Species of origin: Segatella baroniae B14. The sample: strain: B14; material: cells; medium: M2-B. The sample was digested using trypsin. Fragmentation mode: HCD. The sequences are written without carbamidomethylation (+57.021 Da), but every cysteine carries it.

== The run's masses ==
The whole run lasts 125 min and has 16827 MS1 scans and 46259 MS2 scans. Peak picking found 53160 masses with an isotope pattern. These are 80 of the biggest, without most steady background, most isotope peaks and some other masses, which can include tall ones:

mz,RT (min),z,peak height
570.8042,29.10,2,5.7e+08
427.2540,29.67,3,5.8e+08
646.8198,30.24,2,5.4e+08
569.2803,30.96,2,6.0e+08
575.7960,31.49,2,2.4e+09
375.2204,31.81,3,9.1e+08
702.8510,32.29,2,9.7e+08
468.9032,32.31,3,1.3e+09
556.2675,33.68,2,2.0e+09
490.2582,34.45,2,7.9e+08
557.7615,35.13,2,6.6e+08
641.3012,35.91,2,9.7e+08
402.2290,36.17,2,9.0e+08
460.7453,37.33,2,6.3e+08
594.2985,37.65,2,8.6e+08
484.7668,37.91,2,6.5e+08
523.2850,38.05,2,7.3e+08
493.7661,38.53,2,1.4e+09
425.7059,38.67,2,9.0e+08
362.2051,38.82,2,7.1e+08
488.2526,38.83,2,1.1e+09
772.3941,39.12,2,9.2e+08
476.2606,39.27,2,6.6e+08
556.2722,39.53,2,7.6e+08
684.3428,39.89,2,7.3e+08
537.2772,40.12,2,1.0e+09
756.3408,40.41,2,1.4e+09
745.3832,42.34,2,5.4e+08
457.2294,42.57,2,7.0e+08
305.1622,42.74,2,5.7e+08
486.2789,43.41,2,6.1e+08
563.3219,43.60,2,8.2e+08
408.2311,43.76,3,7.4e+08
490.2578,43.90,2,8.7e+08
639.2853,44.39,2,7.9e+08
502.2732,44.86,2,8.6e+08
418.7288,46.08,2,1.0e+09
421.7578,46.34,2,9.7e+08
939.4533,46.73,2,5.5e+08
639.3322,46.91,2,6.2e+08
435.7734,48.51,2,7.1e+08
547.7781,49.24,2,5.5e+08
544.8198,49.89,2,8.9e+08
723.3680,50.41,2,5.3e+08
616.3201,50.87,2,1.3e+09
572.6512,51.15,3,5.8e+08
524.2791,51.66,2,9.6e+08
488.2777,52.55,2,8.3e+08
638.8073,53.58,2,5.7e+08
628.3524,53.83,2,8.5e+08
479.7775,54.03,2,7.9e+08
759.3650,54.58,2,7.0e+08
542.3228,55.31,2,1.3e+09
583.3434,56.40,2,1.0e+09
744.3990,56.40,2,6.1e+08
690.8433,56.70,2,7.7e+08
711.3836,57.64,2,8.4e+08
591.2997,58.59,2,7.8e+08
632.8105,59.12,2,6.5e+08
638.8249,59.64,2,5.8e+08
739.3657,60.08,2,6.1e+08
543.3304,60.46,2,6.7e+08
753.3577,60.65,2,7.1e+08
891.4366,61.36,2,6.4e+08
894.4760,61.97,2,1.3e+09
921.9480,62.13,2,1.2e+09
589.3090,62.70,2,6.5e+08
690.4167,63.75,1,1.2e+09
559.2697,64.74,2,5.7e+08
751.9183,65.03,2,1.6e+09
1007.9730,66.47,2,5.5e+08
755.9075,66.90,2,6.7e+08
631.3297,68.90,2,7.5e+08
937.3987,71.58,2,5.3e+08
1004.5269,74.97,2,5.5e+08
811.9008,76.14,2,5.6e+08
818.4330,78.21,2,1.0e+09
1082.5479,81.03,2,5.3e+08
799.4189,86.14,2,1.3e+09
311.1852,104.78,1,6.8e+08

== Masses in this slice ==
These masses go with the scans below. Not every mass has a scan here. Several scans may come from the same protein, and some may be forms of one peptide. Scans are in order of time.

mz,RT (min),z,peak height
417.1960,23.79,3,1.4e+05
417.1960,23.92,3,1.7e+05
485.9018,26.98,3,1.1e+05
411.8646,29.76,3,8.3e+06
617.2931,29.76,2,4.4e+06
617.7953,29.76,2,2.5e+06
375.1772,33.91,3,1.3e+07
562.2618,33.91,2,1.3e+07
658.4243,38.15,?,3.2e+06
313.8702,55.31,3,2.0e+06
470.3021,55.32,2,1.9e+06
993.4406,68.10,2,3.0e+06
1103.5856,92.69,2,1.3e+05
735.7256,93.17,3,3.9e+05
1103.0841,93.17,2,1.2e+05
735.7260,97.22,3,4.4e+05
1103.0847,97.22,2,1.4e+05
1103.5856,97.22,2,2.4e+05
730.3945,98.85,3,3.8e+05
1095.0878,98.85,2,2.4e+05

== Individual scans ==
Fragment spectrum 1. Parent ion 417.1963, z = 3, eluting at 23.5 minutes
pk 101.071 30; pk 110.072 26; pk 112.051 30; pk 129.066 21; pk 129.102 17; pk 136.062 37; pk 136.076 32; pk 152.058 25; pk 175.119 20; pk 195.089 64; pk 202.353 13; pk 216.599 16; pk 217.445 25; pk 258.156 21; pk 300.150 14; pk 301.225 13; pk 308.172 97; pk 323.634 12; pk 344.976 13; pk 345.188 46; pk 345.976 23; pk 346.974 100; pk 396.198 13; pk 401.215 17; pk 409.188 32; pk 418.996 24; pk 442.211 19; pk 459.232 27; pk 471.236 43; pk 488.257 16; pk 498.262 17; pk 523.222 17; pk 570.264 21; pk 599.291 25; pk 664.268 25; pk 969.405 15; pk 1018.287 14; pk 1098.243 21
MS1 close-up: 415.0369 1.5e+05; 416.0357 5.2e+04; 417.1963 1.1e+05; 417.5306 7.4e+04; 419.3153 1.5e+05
Explained peaks: y1 +R at 175.119, y3 +SM[+15.9949] at 409.188, b2 +GH at 195.089, b3 +L at 308.172, b4 +Y at 471.236, b5 +Q at 599.291, b5^2 at 300.150, y2-64 at 258.156, y3-64 at 345.188, y4-64 at 459.232, immonium Q at 101.071, immonium H at 110.072, immonium Y at 136.076
What it could be: {"GHLYQQNSM[+15.9949]R": "confident, 99%"}

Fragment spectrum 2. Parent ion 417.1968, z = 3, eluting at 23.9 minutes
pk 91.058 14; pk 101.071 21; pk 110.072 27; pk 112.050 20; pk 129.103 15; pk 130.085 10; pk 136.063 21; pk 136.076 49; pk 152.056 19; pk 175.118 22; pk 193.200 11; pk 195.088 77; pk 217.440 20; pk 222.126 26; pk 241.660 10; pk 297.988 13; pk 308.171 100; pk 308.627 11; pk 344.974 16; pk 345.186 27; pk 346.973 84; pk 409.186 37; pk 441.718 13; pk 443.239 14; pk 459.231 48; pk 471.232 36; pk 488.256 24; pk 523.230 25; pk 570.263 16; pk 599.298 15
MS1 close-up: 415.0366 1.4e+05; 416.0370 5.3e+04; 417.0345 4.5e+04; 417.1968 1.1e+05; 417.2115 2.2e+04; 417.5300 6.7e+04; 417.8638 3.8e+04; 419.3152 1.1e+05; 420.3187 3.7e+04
The same precursor as scan 1 and at about the same time. The peaks in common include that scan's b2, b3, b4, b5, y1 and y3.
Explained peaks: y1 +R at 175.118, y3 +SM[+15.9949] at 409.186, y4 +N at 523.230, b2 +GH at 195.088, b3 +L at 308.171, b4 +Y at 471.232, b5 +Q at 599.298, y3-64 at 345.186, y4-64 at 459.231, a4 at 443.239, immonium Q at 101.071, immonium H at 110.072, immonium Y at 136.076
What it could be: {"GHLYQQNSM[+15.9949]R": "confident, 99%"}

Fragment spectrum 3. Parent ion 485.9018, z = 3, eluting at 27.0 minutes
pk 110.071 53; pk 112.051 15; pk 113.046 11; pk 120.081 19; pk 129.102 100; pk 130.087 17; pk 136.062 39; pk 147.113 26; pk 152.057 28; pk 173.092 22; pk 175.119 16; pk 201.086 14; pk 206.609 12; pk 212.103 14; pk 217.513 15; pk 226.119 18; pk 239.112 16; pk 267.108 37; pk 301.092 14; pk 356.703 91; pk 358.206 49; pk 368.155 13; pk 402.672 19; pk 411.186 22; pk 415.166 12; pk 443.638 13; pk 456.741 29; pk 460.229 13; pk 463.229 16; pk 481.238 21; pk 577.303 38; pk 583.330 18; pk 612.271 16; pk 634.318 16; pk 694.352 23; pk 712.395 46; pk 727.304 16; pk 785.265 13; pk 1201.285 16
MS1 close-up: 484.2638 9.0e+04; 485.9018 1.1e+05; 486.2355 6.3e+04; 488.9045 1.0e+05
Explained peaks: y1 +K at 147.113, y3 +PN at 358.206, b2 +HE at 267.108, b3 +T at 368.155, b4 +I at 481.238, b6 +MD at 727.304, y1-18 at 129.102, y1-17 at 130.087, b4-18 at 463.229, a2 at 239.112, immonium H at 110.071
What it could be: {"HETIMDQKDPNK": "confident, 98%"}

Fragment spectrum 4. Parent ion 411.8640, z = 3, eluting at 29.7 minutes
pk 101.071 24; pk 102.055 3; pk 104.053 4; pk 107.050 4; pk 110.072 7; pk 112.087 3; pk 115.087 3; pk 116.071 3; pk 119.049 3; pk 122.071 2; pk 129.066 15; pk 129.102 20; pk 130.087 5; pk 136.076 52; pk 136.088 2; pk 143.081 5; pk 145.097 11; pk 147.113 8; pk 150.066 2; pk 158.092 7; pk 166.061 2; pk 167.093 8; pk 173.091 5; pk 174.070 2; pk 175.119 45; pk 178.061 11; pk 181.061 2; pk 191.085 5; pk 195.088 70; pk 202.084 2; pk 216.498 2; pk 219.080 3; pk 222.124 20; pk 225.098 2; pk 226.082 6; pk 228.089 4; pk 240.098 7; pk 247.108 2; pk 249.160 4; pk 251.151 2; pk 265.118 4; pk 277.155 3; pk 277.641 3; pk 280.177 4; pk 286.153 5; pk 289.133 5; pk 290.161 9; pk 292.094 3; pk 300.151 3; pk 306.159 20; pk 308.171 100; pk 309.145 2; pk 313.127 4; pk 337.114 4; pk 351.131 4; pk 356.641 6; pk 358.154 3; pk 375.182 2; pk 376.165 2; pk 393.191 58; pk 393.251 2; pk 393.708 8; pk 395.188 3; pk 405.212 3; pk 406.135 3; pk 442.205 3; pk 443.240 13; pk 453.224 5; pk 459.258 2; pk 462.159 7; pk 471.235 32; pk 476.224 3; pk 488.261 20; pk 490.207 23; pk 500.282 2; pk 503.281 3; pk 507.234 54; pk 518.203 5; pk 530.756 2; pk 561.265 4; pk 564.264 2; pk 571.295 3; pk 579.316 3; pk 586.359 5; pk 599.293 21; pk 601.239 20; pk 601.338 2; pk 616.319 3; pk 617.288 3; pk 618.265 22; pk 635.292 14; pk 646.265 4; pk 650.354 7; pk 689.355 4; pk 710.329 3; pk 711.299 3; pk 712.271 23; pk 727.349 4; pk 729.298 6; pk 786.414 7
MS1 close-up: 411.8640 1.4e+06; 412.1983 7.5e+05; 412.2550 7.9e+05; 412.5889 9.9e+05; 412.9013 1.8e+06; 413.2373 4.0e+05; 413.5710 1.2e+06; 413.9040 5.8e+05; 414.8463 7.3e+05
Compared with scan 1, the neutral mass is about 16.00 Da lighter. The peaks in common include scan 1's b2, b3, b4, b5, b5^2 and y1. Moved by the same mass: scan 1's y3 to 393.191.
Explained peaks: y1 +R at 175.119, y2 +M at 306.159, y3 +S at 393.191, y4 +N at 507.234, y5 +Q at 635.292, b2 +GH at 195.088, b3 +L at 308.171, b4 +Y at 471.235, b5 +Q at 599.293, b5^2 at 300.151, b6 +Q at 727.349, y1-17 at 158.092, y2-17 at 289.133, y3-18 at 375.182, y3-17 at 376.165, y4-17 at 490.207, y5-18 at 617.288, y5-17 at 618.265, y5-18^2 at 309.145, b3-18 at 290.161, b4-18 at 453.224, b6-17 at 710.329, a2 at 167.093, a3 at 280.177, a4 at 443.240, a5 at 571.295, internal-SM-28 at 191.085, internal-NS at 202.084, internal-SM at 219.080, internal-LY-28 at 249.160, internal-HL at 251.151, internal-LY at 277.155, internal-LYQ at 405.212, immonium Q at 101.071, immonium M at 104.053, immonium H at 110.072, immonium R-17 at 112.087, immonium Y at 136.076
What it could be: {"GHLYQQNSMR": "confident, 99%"}

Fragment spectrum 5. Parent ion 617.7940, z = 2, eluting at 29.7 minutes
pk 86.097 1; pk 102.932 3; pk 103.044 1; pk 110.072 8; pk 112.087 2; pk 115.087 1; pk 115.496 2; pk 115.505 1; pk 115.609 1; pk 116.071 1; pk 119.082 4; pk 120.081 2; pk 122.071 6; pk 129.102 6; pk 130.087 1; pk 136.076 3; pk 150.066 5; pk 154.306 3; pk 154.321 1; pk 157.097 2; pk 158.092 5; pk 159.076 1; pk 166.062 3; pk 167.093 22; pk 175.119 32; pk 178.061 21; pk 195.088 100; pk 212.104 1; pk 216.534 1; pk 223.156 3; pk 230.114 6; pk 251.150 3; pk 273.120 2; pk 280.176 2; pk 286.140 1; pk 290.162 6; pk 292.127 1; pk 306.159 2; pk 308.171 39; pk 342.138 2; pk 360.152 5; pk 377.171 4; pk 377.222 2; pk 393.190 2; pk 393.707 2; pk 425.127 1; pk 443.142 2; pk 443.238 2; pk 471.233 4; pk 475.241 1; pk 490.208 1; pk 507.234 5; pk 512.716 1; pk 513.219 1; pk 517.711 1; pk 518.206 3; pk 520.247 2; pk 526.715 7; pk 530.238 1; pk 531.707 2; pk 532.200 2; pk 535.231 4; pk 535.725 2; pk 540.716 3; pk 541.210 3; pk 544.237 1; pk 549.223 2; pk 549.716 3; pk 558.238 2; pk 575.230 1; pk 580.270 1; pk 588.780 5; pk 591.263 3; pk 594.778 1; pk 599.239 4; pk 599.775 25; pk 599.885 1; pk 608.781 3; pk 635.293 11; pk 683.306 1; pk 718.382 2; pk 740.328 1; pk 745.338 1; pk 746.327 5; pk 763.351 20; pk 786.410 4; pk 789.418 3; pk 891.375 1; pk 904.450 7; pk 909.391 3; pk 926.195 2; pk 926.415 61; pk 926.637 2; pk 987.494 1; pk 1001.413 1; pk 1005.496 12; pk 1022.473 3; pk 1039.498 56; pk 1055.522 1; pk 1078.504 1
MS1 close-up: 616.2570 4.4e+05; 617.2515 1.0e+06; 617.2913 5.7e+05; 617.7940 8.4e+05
Explained peaks: y1 +R at 175.119, y2 +M at 306.159, y3 +S at 393.190, y4 +N at 507.234, y5 +Q at 635.293, y6 +Q at 763.351, y7 +Y at 926.415, y8 +L at 1039.498, y8^2 at 520.247, y9^2 +H at 588.780, b2 +GH at 195.088, b3 +L at 308.171, b4 +Y at 471.233, b9^2 at 530.238, y1-17 at 158.092, y4-17 at 490.208, y6-18 at 745.338, y6-17 at 746.327, y7-17 at 909.391, y8-17 at 1022.473, y9-17^2 at 580.270, b3-18 at 290.162, a2 at 167.093, a3 at 280.176, a4 at 443.238, prec-17^2 at 608.781, internal-HL-28 at 223.156, internal-HL at 251.150, internal-YQ at 292.127, immonium L/I at 86.097, immonium H at 110.072, immonium R-17 at 112.087, immonium Y at 136.076
What it could be: {"GHLYQQNSMR via the M+1 peak": "confident, 99%"}

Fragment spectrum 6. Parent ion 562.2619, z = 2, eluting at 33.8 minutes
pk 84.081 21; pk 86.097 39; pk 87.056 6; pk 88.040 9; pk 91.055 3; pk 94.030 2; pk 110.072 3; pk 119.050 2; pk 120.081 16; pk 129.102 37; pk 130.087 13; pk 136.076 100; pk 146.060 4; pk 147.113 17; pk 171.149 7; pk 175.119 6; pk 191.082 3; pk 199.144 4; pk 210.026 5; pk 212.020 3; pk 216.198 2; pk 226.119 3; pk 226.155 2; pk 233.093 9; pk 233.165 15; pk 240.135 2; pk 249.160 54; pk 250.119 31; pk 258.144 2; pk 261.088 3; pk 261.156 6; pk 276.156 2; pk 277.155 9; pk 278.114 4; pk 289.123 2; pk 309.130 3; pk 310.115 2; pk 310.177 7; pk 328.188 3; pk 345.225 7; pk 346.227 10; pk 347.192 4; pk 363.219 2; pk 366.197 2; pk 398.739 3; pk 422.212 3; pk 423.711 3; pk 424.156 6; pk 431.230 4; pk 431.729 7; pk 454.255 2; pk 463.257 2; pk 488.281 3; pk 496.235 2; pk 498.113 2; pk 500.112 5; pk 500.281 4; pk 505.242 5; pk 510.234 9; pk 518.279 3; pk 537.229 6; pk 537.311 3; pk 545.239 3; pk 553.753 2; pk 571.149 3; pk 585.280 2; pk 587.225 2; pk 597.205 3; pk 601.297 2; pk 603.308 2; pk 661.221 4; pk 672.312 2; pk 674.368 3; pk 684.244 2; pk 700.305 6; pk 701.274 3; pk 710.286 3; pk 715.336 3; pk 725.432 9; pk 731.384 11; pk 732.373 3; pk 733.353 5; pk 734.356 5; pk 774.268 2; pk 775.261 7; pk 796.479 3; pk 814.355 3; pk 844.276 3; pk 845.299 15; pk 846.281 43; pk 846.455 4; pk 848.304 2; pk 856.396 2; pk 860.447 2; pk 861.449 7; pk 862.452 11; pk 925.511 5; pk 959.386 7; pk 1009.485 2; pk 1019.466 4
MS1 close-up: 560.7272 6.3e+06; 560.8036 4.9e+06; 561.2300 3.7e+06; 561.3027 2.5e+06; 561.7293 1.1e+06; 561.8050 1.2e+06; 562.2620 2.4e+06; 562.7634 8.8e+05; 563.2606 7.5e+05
Explained peaks: y1 +K at 147.113, y2 +Y at 310.177, y4 +NL at 537.311, y5 +H at 674.368, y6 +G at 731.384, y6^2 at 366.197, y7^2 +D at 423.711, y8 +Y at 1009.485, y8^2 at 505.242, b2 +NY at 278.114, b5 +DGH at 587.225, b6 +N at 701.274, b7 +L at 814.355, y1-18 at 129.102, y1-17 at 130.087, y8-18^2 at 496.235, b2-17 at 261.088, b6-17 at 684.244, b8-18 at 959.386, a1 at 87.056, a2 at 250.119, prec-17^2 at 553.753, internal-GHN at 309.130, internal-DGH at 310.115, immonium K-17 at 84.081, immonium L/I at 86.097, immonium D at 88.040, immonium H at 110.072, immonium Y at 136.076
What it could be: {"NYDGHNLYK": "confident, 99%"}

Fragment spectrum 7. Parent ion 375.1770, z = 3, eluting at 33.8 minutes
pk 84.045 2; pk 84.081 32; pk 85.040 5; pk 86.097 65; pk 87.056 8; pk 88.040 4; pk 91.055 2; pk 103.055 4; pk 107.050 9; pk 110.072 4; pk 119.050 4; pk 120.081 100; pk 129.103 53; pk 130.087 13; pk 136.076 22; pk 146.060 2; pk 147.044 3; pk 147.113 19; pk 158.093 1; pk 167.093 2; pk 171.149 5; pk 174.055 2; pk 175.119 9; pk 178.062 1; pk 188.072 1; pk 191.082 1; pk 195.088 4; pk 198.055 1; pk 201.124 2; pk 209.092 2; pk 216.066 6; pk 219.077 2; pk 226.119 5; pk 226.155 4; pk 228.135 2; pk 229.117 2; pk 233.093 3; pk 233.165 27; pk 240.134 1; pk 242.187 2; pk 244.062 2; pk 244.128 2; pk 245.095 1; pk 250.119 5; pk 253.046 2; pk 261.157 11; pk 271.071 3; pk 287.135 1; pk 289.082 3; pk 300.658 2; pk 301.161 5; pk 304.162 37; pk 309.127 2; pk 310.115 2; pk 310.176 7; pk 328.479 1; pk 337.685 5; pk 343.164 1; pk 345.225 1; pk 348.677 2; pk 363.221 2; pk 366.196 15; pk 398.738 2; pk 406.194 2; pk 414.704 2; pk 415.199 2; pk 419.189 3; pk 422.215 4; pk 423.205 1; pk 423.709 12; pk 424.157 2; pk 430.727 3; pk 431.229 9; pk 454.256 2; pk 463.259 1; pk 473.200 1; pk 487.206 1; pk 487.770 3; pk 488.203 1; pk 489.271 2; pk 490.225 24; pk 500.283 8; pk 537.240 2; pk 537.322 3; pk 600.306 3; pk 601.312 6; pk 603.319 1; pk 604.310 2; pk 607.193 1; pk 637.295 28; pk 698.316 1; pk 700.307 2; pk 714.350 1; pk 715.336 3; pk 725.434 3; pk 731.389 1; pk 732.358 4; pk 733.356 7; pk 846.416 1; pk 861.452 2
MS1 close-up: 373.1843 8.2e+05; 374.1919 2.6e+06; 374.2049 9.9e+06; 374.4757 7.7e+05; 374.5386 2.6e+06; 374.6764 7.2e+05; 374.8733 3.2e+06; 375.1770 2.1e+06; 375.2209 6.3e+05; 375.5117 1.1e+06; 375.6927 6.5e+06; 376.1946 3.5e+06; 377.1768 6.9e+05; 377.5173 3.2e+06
The same neutral mass as scan 6, at another charge and at about the same time. The peaks in common include scan 6's y1, y2, y6, y6^2 and y7^2.
Explained peaks: y1 +K at 147.113, y2 +Y at 310.176, y5^2 +HNL at 337.685, y6 +G at 731.389, y6^2 at 366.196, y7 +D at 846.416, y7^2 at 423.709, y1-18 at 129.103, y1-17 at 130.087, y7-18^2 at 414.704, y7-17^2 at 415.199, a1 at 87.056, a2 at 250.119, internal-DGH at 310.115, internal-GHNL at 422.215, internal-DGHN at 424.157, immonium K-17 at 84.081, immonium L/I at 86.097, immonium D at 88.040, immonium H at 110.072, immonium Y at 136.076
What it could be: {"NYDGHNLYK": "confident, 98%"}

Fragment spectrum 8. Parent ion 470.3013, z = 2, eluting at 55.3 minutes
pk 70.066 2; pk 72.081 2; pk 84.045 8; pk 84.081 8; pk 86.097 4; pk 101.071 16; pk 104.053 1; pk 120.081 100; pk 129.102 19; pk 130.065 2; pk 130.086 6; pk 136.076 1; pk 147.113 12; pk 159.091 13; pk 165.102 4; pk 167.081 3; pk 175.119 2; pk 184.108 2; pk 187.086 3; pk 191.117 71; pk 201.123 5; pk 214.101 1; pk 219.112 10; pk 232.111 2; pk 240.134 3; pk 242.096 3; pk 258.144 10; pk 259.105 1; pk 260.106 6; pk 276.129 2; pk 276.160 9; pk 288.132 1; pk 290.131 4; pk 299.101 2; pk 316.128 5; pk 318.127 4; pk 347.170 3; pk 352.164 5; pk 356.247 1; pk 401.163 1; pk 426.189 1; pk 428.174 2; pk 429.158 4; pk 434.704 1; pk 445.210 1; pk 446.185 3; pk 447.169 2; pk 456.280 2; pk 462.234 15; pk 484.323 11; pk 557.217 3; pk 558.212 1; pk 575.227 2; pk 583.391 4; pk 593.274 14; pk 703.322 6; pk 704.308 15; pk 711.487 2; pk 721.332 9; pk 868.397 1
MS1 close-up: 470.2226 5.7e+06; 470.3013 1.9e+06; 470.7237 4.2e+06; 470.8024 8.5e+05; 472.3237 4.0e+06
Explained peaks: y1 +R at 175.119, y4 +PVL at 484.323, y5 +V at 583.391, y6 +K at 711.487, y6^2 at 356.247, b4 at 456.280, a2 at 201.123, immonium P at 70.066, immonium V at 72.081, immonium K-17 at 84.081, immonium L/I at 86.097
What it could be: {"DLKVPVLR": "fairly confident, 90%"}
Looks chimeric with: AFQMWEK (2+, m/z 470.22): y1 at 147.113, b2 at 219.112, b3 at 347.170, y3 at 462.234, y4 at 593.274, y5 at 721.332, y6 at 868.397

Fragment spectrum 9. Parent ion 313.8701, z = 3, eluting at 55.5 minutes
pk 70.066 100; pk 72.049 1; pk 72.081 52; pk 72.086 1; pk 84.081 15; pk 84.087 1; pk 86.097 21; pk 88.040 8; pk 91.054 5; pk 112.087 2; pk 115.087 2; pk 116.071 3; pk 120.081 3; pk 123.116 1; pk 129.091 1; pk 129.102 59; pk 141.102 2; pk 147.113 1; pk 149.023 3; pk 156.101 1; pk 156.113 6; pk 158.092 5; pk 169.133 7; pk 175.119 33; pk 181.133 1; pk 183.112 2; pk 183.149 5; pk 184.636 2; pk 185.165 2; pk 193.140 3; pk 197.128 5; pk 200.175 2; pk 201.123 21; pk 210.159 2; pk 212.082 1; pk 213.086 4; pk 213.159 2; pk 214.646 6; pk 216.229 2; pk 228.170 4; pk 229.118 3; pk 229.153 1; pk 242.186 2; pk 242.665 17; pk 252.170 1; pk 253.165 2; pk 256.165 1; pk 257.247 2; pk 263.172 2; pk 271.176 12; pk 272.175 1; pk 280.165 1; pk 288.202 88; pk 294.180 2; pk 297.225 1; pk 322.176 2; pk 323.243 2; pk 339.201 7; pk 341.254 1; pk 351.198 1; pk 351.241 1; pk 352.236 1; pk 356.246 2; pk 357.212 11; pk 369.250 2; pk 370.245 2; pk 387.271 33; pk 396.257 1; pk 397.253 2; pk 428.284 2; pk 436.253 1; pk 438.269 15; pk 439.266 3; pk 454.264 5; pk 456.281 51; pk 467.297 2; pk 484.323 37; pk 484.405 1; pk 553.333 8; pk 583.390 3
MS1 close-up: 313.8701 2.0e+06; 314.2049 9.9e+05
Same neutral mass as scan 8, at another charge and at about the same time. The peaks in common include that scan's b4, y1, y4, y5 and y6^2.
Explained peaks: y1 +R at 175.119, y2 +L at 288.202, y3 +V at 387.271, y4 +P at 484.323, y4^2 at 242.665, y5 +V at 583.390, y6^2 +K at 356.246, b2 +DL at 229.118, b3 +K at 357.212, b4 +V at 456.281, b5 +P at 553.333, y1-17 at 158.092, y2-17 at 271.176, y3-17 at 370.245, y4-17 at 467.297, b3-18 at 339.201, b4-18 at 438.269, a1 at 88.040, a2 at 201.123, a4 at 428.284, internal-VP-28 at 169.133, internal-VL-28 at 185.165, internal-VP at 197.128, internal-KV-28 at 200.175, internal-VL at 213.159, internal-KV at 228.170, internal-LK at 242.186, internal-LKV at 341.254, immonium P at 70.066, immonium V at 72.081, immonium K-17 at 84.081, immonium L/I at 86.097, immonium R-17 at 112.087
What it could be: {"DLKVPVLR": "confident, 99%"}

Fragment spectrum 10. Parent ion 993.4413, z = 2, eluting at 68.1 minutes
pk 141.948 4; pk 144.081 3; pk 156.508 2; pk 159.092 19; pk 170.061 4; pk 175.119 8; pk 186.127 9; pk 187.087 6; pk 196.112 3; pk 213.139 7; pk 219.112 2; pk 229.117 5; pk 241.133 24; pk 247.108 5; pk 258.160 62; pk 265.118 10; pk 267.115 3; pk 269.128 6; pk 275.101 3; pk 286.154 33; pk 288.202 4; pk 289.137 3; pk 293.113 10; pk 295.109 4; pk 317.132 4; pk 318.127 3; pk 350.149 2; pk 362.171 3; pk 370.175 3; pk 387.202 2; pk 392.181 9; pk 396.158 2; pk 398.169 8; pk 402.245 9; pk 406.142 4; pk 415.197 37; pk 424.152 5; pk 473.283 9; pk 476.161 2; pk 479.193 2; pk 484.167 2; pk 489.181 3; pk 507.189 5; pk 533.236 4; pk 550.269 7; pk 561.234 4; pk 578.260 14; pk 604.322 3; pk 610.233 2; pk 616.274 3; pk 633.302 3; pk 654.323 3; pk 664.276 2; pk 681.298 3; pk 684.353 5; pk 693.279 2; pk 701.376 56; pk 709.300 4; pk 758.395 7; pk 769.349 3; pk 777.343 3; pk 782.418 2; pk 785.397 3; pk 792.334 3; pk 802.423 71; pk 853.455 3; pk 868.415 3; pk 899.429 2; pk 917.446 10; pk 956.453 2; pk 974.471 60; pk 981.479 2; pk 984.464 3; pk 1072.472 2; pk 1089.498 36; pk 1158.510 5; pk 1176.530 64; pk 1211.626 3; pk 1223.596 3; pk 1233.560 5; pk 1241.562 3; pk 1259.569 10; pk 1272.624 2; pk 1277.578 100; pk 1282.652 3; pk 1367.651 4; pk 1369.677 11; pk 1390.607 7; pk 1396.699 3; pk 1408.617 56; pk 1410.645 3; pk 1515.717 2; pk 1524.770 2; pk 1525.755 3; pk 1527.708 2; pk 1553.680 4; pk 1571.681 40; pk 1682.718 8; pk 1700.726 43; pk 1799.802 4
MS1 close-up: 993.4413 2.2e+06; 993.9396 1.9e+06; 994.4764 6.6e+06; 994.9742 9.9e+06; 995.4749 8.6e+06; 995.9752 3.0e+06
Explained peaks: y1 +R at 175.119, y2 +L at 288.202, y3 +N at 402.245, y4 +A at 473.283, y5 +M at 604.322, y6 +P at 701.376, y7 +T at 802.423, y8 +D at 917.446, y9 +G at 974.471, y10 +D at 1089.498, y11 +S at 1176.530, y12 +T at 1277.578, y13 +M at 1408.617, y14 +Y at 1571.681, y15 +E at 1700.726, y16 +V at 1799.802, b2 +WV at 286.154, b3 +E at 415.197, b4 +Y at 578.260, b5 +M at 709.300, y6-17 at 684.353, y7-17 at 785.397, y9-18 at 956.453, y10-17 at 1072.472, y11-18 at 1158.510, y12-18 at 1259.569, y13-18 at 1390.607, y14-18 at 1553.680, y14-18^2 at 777.343, y15-18 at 1682.718, b6-18 at 792.334, a2 at 258.160, a3 at 387.202, a4 at 550.269, internal-VE at 229.117, internal-EY-28 at 265.118, internal-YM-28 at 267.115, internal-EY-18 at 275.101, internal-EY at 293.113, internal-YM at 295.109, internal-VEY at 392.181, internal-YMT at 396.158, internal-EYM-18 at 406.142, internal-EYM at 424.152, immonium W at 159.092
What it could be: {"WVEYMTSDGDTPMANLR": "confident, 99%"}

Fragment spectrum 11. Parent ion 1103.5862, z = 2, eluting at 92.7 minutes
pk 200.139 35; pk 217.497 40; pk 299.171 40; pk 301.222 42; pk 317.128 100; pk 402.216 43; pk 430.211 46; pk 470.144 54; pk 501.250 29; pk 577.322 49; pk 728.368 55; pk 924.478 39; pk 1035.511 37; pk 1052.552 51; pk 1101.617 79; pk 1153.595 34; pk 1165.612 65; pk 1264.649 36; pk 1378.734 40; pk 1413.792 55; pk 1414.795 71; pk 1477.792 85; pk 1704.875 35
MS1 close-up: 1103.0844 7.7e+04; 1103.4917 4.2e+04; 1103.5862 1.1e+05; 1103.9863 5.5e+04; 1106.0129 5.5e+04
Explained peaks: y5 at 577.322, y8 +SM[+15.9949]I at 924.478, y10 +LQ at 1165.612, y12 +NV at 1378.734, y13 +V at 1477.792, b3 +MAN at 317.128, b4 +I at 430.211, b5 +A at 501.250, b7 +QV at 728.368, y9-17 at 1035.511, y10-64 at 1101.617, y13-64 at 1413.792, b12-17 at 1264.649, a4 at 402.216, internal-ANI at 299.171, y13-64 M+1 at 1414.795
What it could be: {"MANIAQVVNVLQSM[+15.9949]ILTDTK via the M+1 peak": "fairly confident, 90%"}

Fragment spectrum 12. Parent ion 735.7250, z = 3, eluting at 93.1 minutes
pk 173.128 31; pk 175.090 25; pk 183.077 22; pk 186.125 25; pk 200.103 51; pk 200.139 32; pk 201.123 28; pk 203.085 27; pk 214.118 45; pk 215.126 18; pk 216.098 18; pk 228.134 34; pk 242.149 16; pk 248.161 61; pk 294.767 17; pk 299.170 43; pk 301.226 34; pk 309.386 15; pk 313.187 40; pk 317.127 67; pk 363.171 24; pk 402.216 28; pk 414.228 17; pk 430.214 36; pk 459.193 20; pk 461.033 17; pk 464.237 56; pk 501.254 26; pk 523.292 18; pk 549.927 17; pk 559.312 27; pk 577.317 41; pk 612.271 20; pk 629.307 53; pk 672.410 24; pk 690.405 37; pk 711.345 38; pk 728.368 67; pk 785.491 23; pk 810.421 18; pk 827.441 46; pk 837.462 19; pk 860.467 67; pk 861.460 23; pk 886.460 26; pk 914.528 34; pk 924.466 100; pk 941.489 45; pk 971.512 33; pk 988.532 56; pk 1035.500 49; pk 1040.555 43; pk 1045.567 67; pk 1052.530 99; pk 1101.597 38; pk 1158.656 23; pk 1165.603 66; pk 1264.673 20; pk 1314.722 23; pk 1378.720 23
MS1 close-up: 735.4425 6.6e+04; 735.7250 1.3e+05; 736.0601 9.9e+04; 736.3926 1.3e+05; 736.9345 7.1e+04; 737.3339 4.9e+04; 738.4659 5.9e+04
Explained peaks: y2 +TK at 248.161, y4 +TD at 464.237, y5 +L at 577.317, y6 +I at 690.405, y8 +SM[+15.9949] at 924.466, y9 +Q at 1052.530, y10 +L at 1165.603, y11 +V at 1264.673, y12 +N at 1378.720, b2 +MA at 203.085, b3 +N at 317.127, b4 +I at 430.214, b5 +A at 501.254, b6 +Q at 629.307, b7 +V at 728.368, b8 +V at 827.441, b9 +N at 941.489, b10 +V at 1040.555, y5-18 at 559.312, y8-64 at 860.467, y9-64 at 988.532, y9-17 at 1035.500, y12-64 at 1314.722, b6-17 at 612.271, b7-17 at 711.345, b8-17 at 810.421, a2 at 175.090, a4 at 402.216, internal-VN-28 at 186.125, internal-AQ at 200.103, internal-NI-28 at 200.139, internal-VN at 214.118, internal-QS at 216.098, internal-NI at 228.134, internal-LQ at 242.149, internal-ANI at 299.170, internal-IAQ at 313.187
What it could be: {"MANIAQVVNVLQSM[+15.9949]ILTDTK": "confident, 99%"}
Looks chimeric with: TVLIMELINNIAK (2+, m/z 736.43): b2 at 201.123, y7 at 785.491, y8 at 914.528, y9 at 1045.567, y10 at 1158.656

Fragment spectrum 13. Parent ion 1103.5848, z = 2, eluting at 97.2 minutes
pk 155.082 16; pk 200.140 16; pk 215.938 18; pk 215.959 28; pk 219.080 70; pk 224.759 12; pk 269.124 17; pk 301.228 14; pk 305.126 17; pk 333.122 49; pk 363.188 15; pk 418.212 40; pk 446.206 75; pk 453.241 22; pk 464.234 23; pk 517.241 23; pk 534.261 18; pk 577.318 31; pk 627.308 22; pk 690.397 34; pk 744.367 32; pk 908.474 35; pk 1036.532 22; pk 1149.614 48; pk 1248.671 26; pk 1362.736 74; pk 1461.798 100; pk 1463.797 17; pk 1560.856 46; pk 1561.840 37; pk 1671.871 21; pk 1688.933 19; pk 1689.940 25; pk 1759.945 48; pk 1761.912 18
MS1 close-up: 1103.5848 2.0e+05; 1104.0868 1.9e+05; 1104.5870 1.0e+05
Explained peaks: y3 +DTK at 363.188, y4 +T at 464.234, y5 +L at 577.318, y6 +I at 690.397, y8 +SM at 908.474, y9 +Q at 1036.532, y10 +L at 1149.614, y11 +V at 1248.671, y12 +N at 1362.736, y13 +V at 1461.798, y14 +V at 1560.856, y15 +Q at 1688.933, y16 +A at 1759.945, b2 +M[+15.9949]A at 219.080, b3 +N at 333.122, b4 +I at 446.206, b5 +A at 517.241, b7 +QV at 744.367, y15-17 at 1671.871, b2-64 at 155.082, b3-64 at 269.124, b5-64 at 453.241, a3 at 305.126, a4 at 418.212, y15 M+1 at 1689.940
What it could be: {"M[+15.9949]ANIAQVVNVLQSMILTDTK via the M+1 peak": "confident, 99%"}

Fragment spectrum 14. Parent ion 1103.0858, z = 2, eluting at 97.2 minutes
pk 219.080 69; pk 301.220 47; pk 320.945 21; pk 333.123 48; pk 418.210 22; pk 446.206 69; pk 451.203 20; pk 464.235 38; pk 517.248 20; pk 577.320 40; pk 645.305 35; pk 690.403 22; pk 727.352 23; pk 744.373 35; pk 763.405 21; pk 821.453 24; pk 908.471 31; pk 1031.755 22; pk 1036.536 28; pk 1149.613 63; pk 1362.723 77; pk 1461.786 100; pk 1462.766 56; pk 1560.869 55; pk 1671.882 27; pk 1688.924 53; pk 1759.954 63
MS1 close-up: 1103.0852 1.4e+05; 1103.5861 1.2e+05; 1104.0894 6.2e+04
The same neutral mass as scan 12, in a different charge state, but 4 min later. A modification may sit on another residue here, which would move the fragments between the two sites. Shared peaks include that scan's y4, y5 and y6.
Explained peaks: y4 at 464.235, y5 +L at 577.320, y6 +I at 690.403, y7 +M at 821.453, y8 +S at 908.471, y9 +Q at 1036.536, y10 +L at 1149.613, y12 +NV at 1362.723, y13 +V at 1461.786, y14 +V at 1560.869, y15 +Q at 1688.924, y16 +A at 1759.954, b2 +M[+15.9949]A at 219.080, b3 +N at 333.123, b4 +I at 446.206, b5 +A at 517.248, b6 +Q at 645.305, b7 +V at 744.373, y15-17 at 1671.882, b7-17 at 727.352, a4 at 418.210
What it could be: {"M[+15.9949]ANIAQVVNVLQSMILTDTK": "confident, 99%"}

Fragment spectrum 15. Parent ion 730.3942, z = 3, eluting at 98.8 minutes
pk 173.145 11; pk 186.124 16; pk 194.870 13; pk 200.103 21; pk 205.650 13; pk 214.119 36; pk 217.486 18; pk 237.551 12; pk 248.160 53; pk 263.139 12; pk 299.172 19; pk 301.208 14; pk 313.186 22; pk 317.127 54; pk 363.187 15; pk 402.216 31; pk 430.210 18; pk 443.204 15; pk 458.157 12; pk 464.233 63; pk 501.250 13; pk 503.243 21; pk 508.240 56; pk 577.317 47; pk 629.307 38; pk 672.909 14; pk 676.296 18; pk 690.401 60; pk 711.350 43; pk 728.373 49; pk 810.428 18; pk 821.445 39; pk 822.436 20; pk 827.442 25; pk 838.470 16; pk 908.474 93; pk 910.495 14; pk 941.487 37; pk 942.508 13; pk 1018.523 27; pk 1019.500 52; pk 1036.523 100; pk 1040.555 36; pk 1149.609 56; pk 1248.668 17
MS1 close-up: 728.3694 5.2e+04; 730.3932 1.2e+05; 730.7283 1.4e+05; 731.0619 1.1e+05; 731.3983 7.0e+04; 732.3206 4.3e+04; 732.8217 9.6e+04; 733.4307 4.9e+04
Relative to scan 12, this peptide measures about 15.99 Da lighter. Recurring here: scan 12's b7, b8, b9, b10, y2, y4, y5 and y6. Shifted by that mass: that scan's y8 to 908.474, y9 to 1036.523, y10 to 1149.609, y11 to 1248.668.
Explained peaks: y2 +TK at 248.160, y3 +D at 363.187, y4 +T at 464.233, y5 +L at 577.317, y6 +I at 690.401, y7 +M at 821.445, y8 +S at 908.474, y9 +Q at 1036.523, y10 +L at 1149.609, y11 +V at 1248.668, b3 +MAN at 317.127, b4 +I at 430.210, b5 +A at 501.250, b6 +Q at 629.307, b7 +V at 728.373, b8 +V at 827.442, b9 +N at 941.487, b10 +V at 1040.555, y7-18^2 at 402.216, y9-18 at 1018.523, y9-17 at 1019.500, b7-17 at 711.350, internal-VN-28 at 186.124, internal-AQ at 200.103, internal-VN at 214.119, internal-ANI at 299.172, internal-IAQ at 313.186
What it could be: {"MANIAQVVNVLQSMILTDTK": "confident, 99%"}

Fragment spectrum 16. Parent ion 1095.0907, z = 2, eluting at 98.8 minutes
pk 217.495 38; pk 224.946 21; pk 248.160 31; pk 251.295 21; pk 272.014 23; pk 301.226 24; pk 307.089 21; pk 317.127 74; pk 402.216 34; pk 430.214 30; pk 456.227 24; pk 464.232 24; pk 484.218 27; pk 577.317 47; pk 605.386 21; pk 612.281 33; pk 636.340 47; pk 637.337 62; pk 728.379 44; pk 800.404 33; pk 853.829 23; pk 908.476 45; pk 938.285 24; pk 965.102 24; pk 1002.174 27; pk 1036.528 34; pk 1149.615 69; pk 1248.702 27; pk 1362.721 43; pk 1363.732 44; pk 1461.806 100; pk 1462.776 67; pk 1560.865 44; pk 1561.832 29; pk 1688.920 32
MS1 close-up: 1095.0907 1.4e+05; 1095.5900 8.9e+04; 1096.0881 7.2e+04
The same neutral mass as scan 15, at another charge and at about the same time. Shared peaks include that scan's b4, b7, y2, y4, y5, y8, y9 and y10.
Explained peaks: y2 +TK at 248.160, y4 +TD at 464.232, y5 +L at 577.317, y8 +SMI at 908.476, y9 +Q at 1036.528, y10 +L at 1149.615, y11 +V at 1248.702, y12 +N at 1362.721, y13 +V at 1461.806, y14 +V at 1560.865, y15 +Q at 1688.920, b3 +MAN at 317.127, b4 +I at 430.214, b7 +AQV at 728.379, b5-17 at 484.218, b6-17 at 612.281, a4 at 402.216, y12 M+1 at 1363.732
What it could be: {"MANIAQVVNVLQSMILTDTK": "confident, 99%"}

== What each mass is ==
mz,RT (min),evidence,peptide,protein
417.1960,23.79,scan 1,GHLYQQNSM[+15.9949]R,non-reducing end alpha-L-arabinofuranosidase (D8DYQ2)
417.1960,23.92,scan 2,GHLYQQNSM[+15.9949]R,non-reducing end alpha-L-arabinofuranosidase (D8DYQ2)
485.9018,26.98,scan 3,HETIMDQKDPNK,non-reducing end alpha-L-arabinofuranosidase (D8DYQ2)
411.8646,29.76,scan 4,GHLYQQNSMR,non-reducing end alpha-L-arabinofuranosidase (D8DYQ2)
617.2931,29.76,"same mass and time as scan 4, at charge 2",GHLYQQNSMR,non-reducing end alpha-L-arabinofuranosidase (D8DYQ2)
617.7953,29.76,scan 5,GHLYQQNSMR via the M+1 peak,non-reducing end alpha-L-arabinofuranosidase (D8DYQ2)
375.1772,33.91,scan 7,NYDGHNLYK,non-reducing end alpha-L-arabinofuranosidase (D8DYQ2)
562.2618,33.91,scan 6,NYDGHNLYK,non-reducing end alpha-L-arabinofuranosidase (D8DYQ2)
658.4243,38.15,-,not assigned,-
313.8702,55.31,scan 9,DLKVPVLR,non-reducing end alpha-L-arabinofuranosidase (D8DYQ2)
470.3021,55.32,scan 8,DLKVPVLR,non-reducing end alpha-L-arabinofuranosidase (D8DYQ2)
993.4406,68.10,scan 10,WVEYMTSDGDTPMANLR,non-reducing end alpha-L-arabinofuranosidase (D8DYQ2)
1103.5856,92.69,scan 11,MANIAQVVNVLQSM[+15.9949]ILTDTK via the M+1 peak,non-reducing end alpha-L-arabinofuranosidase (D8DYQ2)
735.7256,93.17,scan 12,MANIAQVVNVLQSM[+15.9949]ILTDTK,non-reducing end alpha-L-arabinofuranosidase (D8DYQ2)
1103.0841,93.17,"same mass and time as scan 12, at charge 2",MANIAQVVNVLQSM[+15.9949]ILTDTK,non-reducing end alpha-L-arabinofuranosidase (D8DYQ2)
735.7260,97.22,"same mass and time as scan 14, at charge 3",M[+15.9949]ANIAQVVNVLQSMILTDTK,non-reducing end alpha-L-arabinofuranosidase (D8DYQ2)
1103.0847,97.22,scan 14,M[+15.9949]ANIAQVVNVLQSMILTDTK,non-reducing end alpha-L-arabinofuranosidase (D8DYQ2)
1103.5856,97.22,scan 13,M[+15.9949]ANIAQVVNVLQSMILTDTK via the M+1 peak,non-reducing end alpha-L-arabinofuranosidase (D8DYQ2)
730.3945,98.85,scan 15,MANIAQVVNVLQSMILTDTK,non-reducing end alpha-L-arabinofuranosidase (D8DYQ2)
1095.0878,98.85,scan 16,MANIAQVVNVLQSMILTDTK,non-reducing end alpha-L-arabinofuranosidase (D8DYQ2)

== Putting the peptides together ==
- Scans 1, 2, 3, 4, 5, 6, 7, 8, 9, 10, 11, 12, 13, 14, 15 and 16: 6 peptides of non-reducing end alpha-L-arabinofuranosidase (PBR_2547, D8DYQ2, Segatella baroniae). These scans cover residues 80-87, 159-175, 220-228, 297-308, 330-339 and 360-379 of its 523 residues.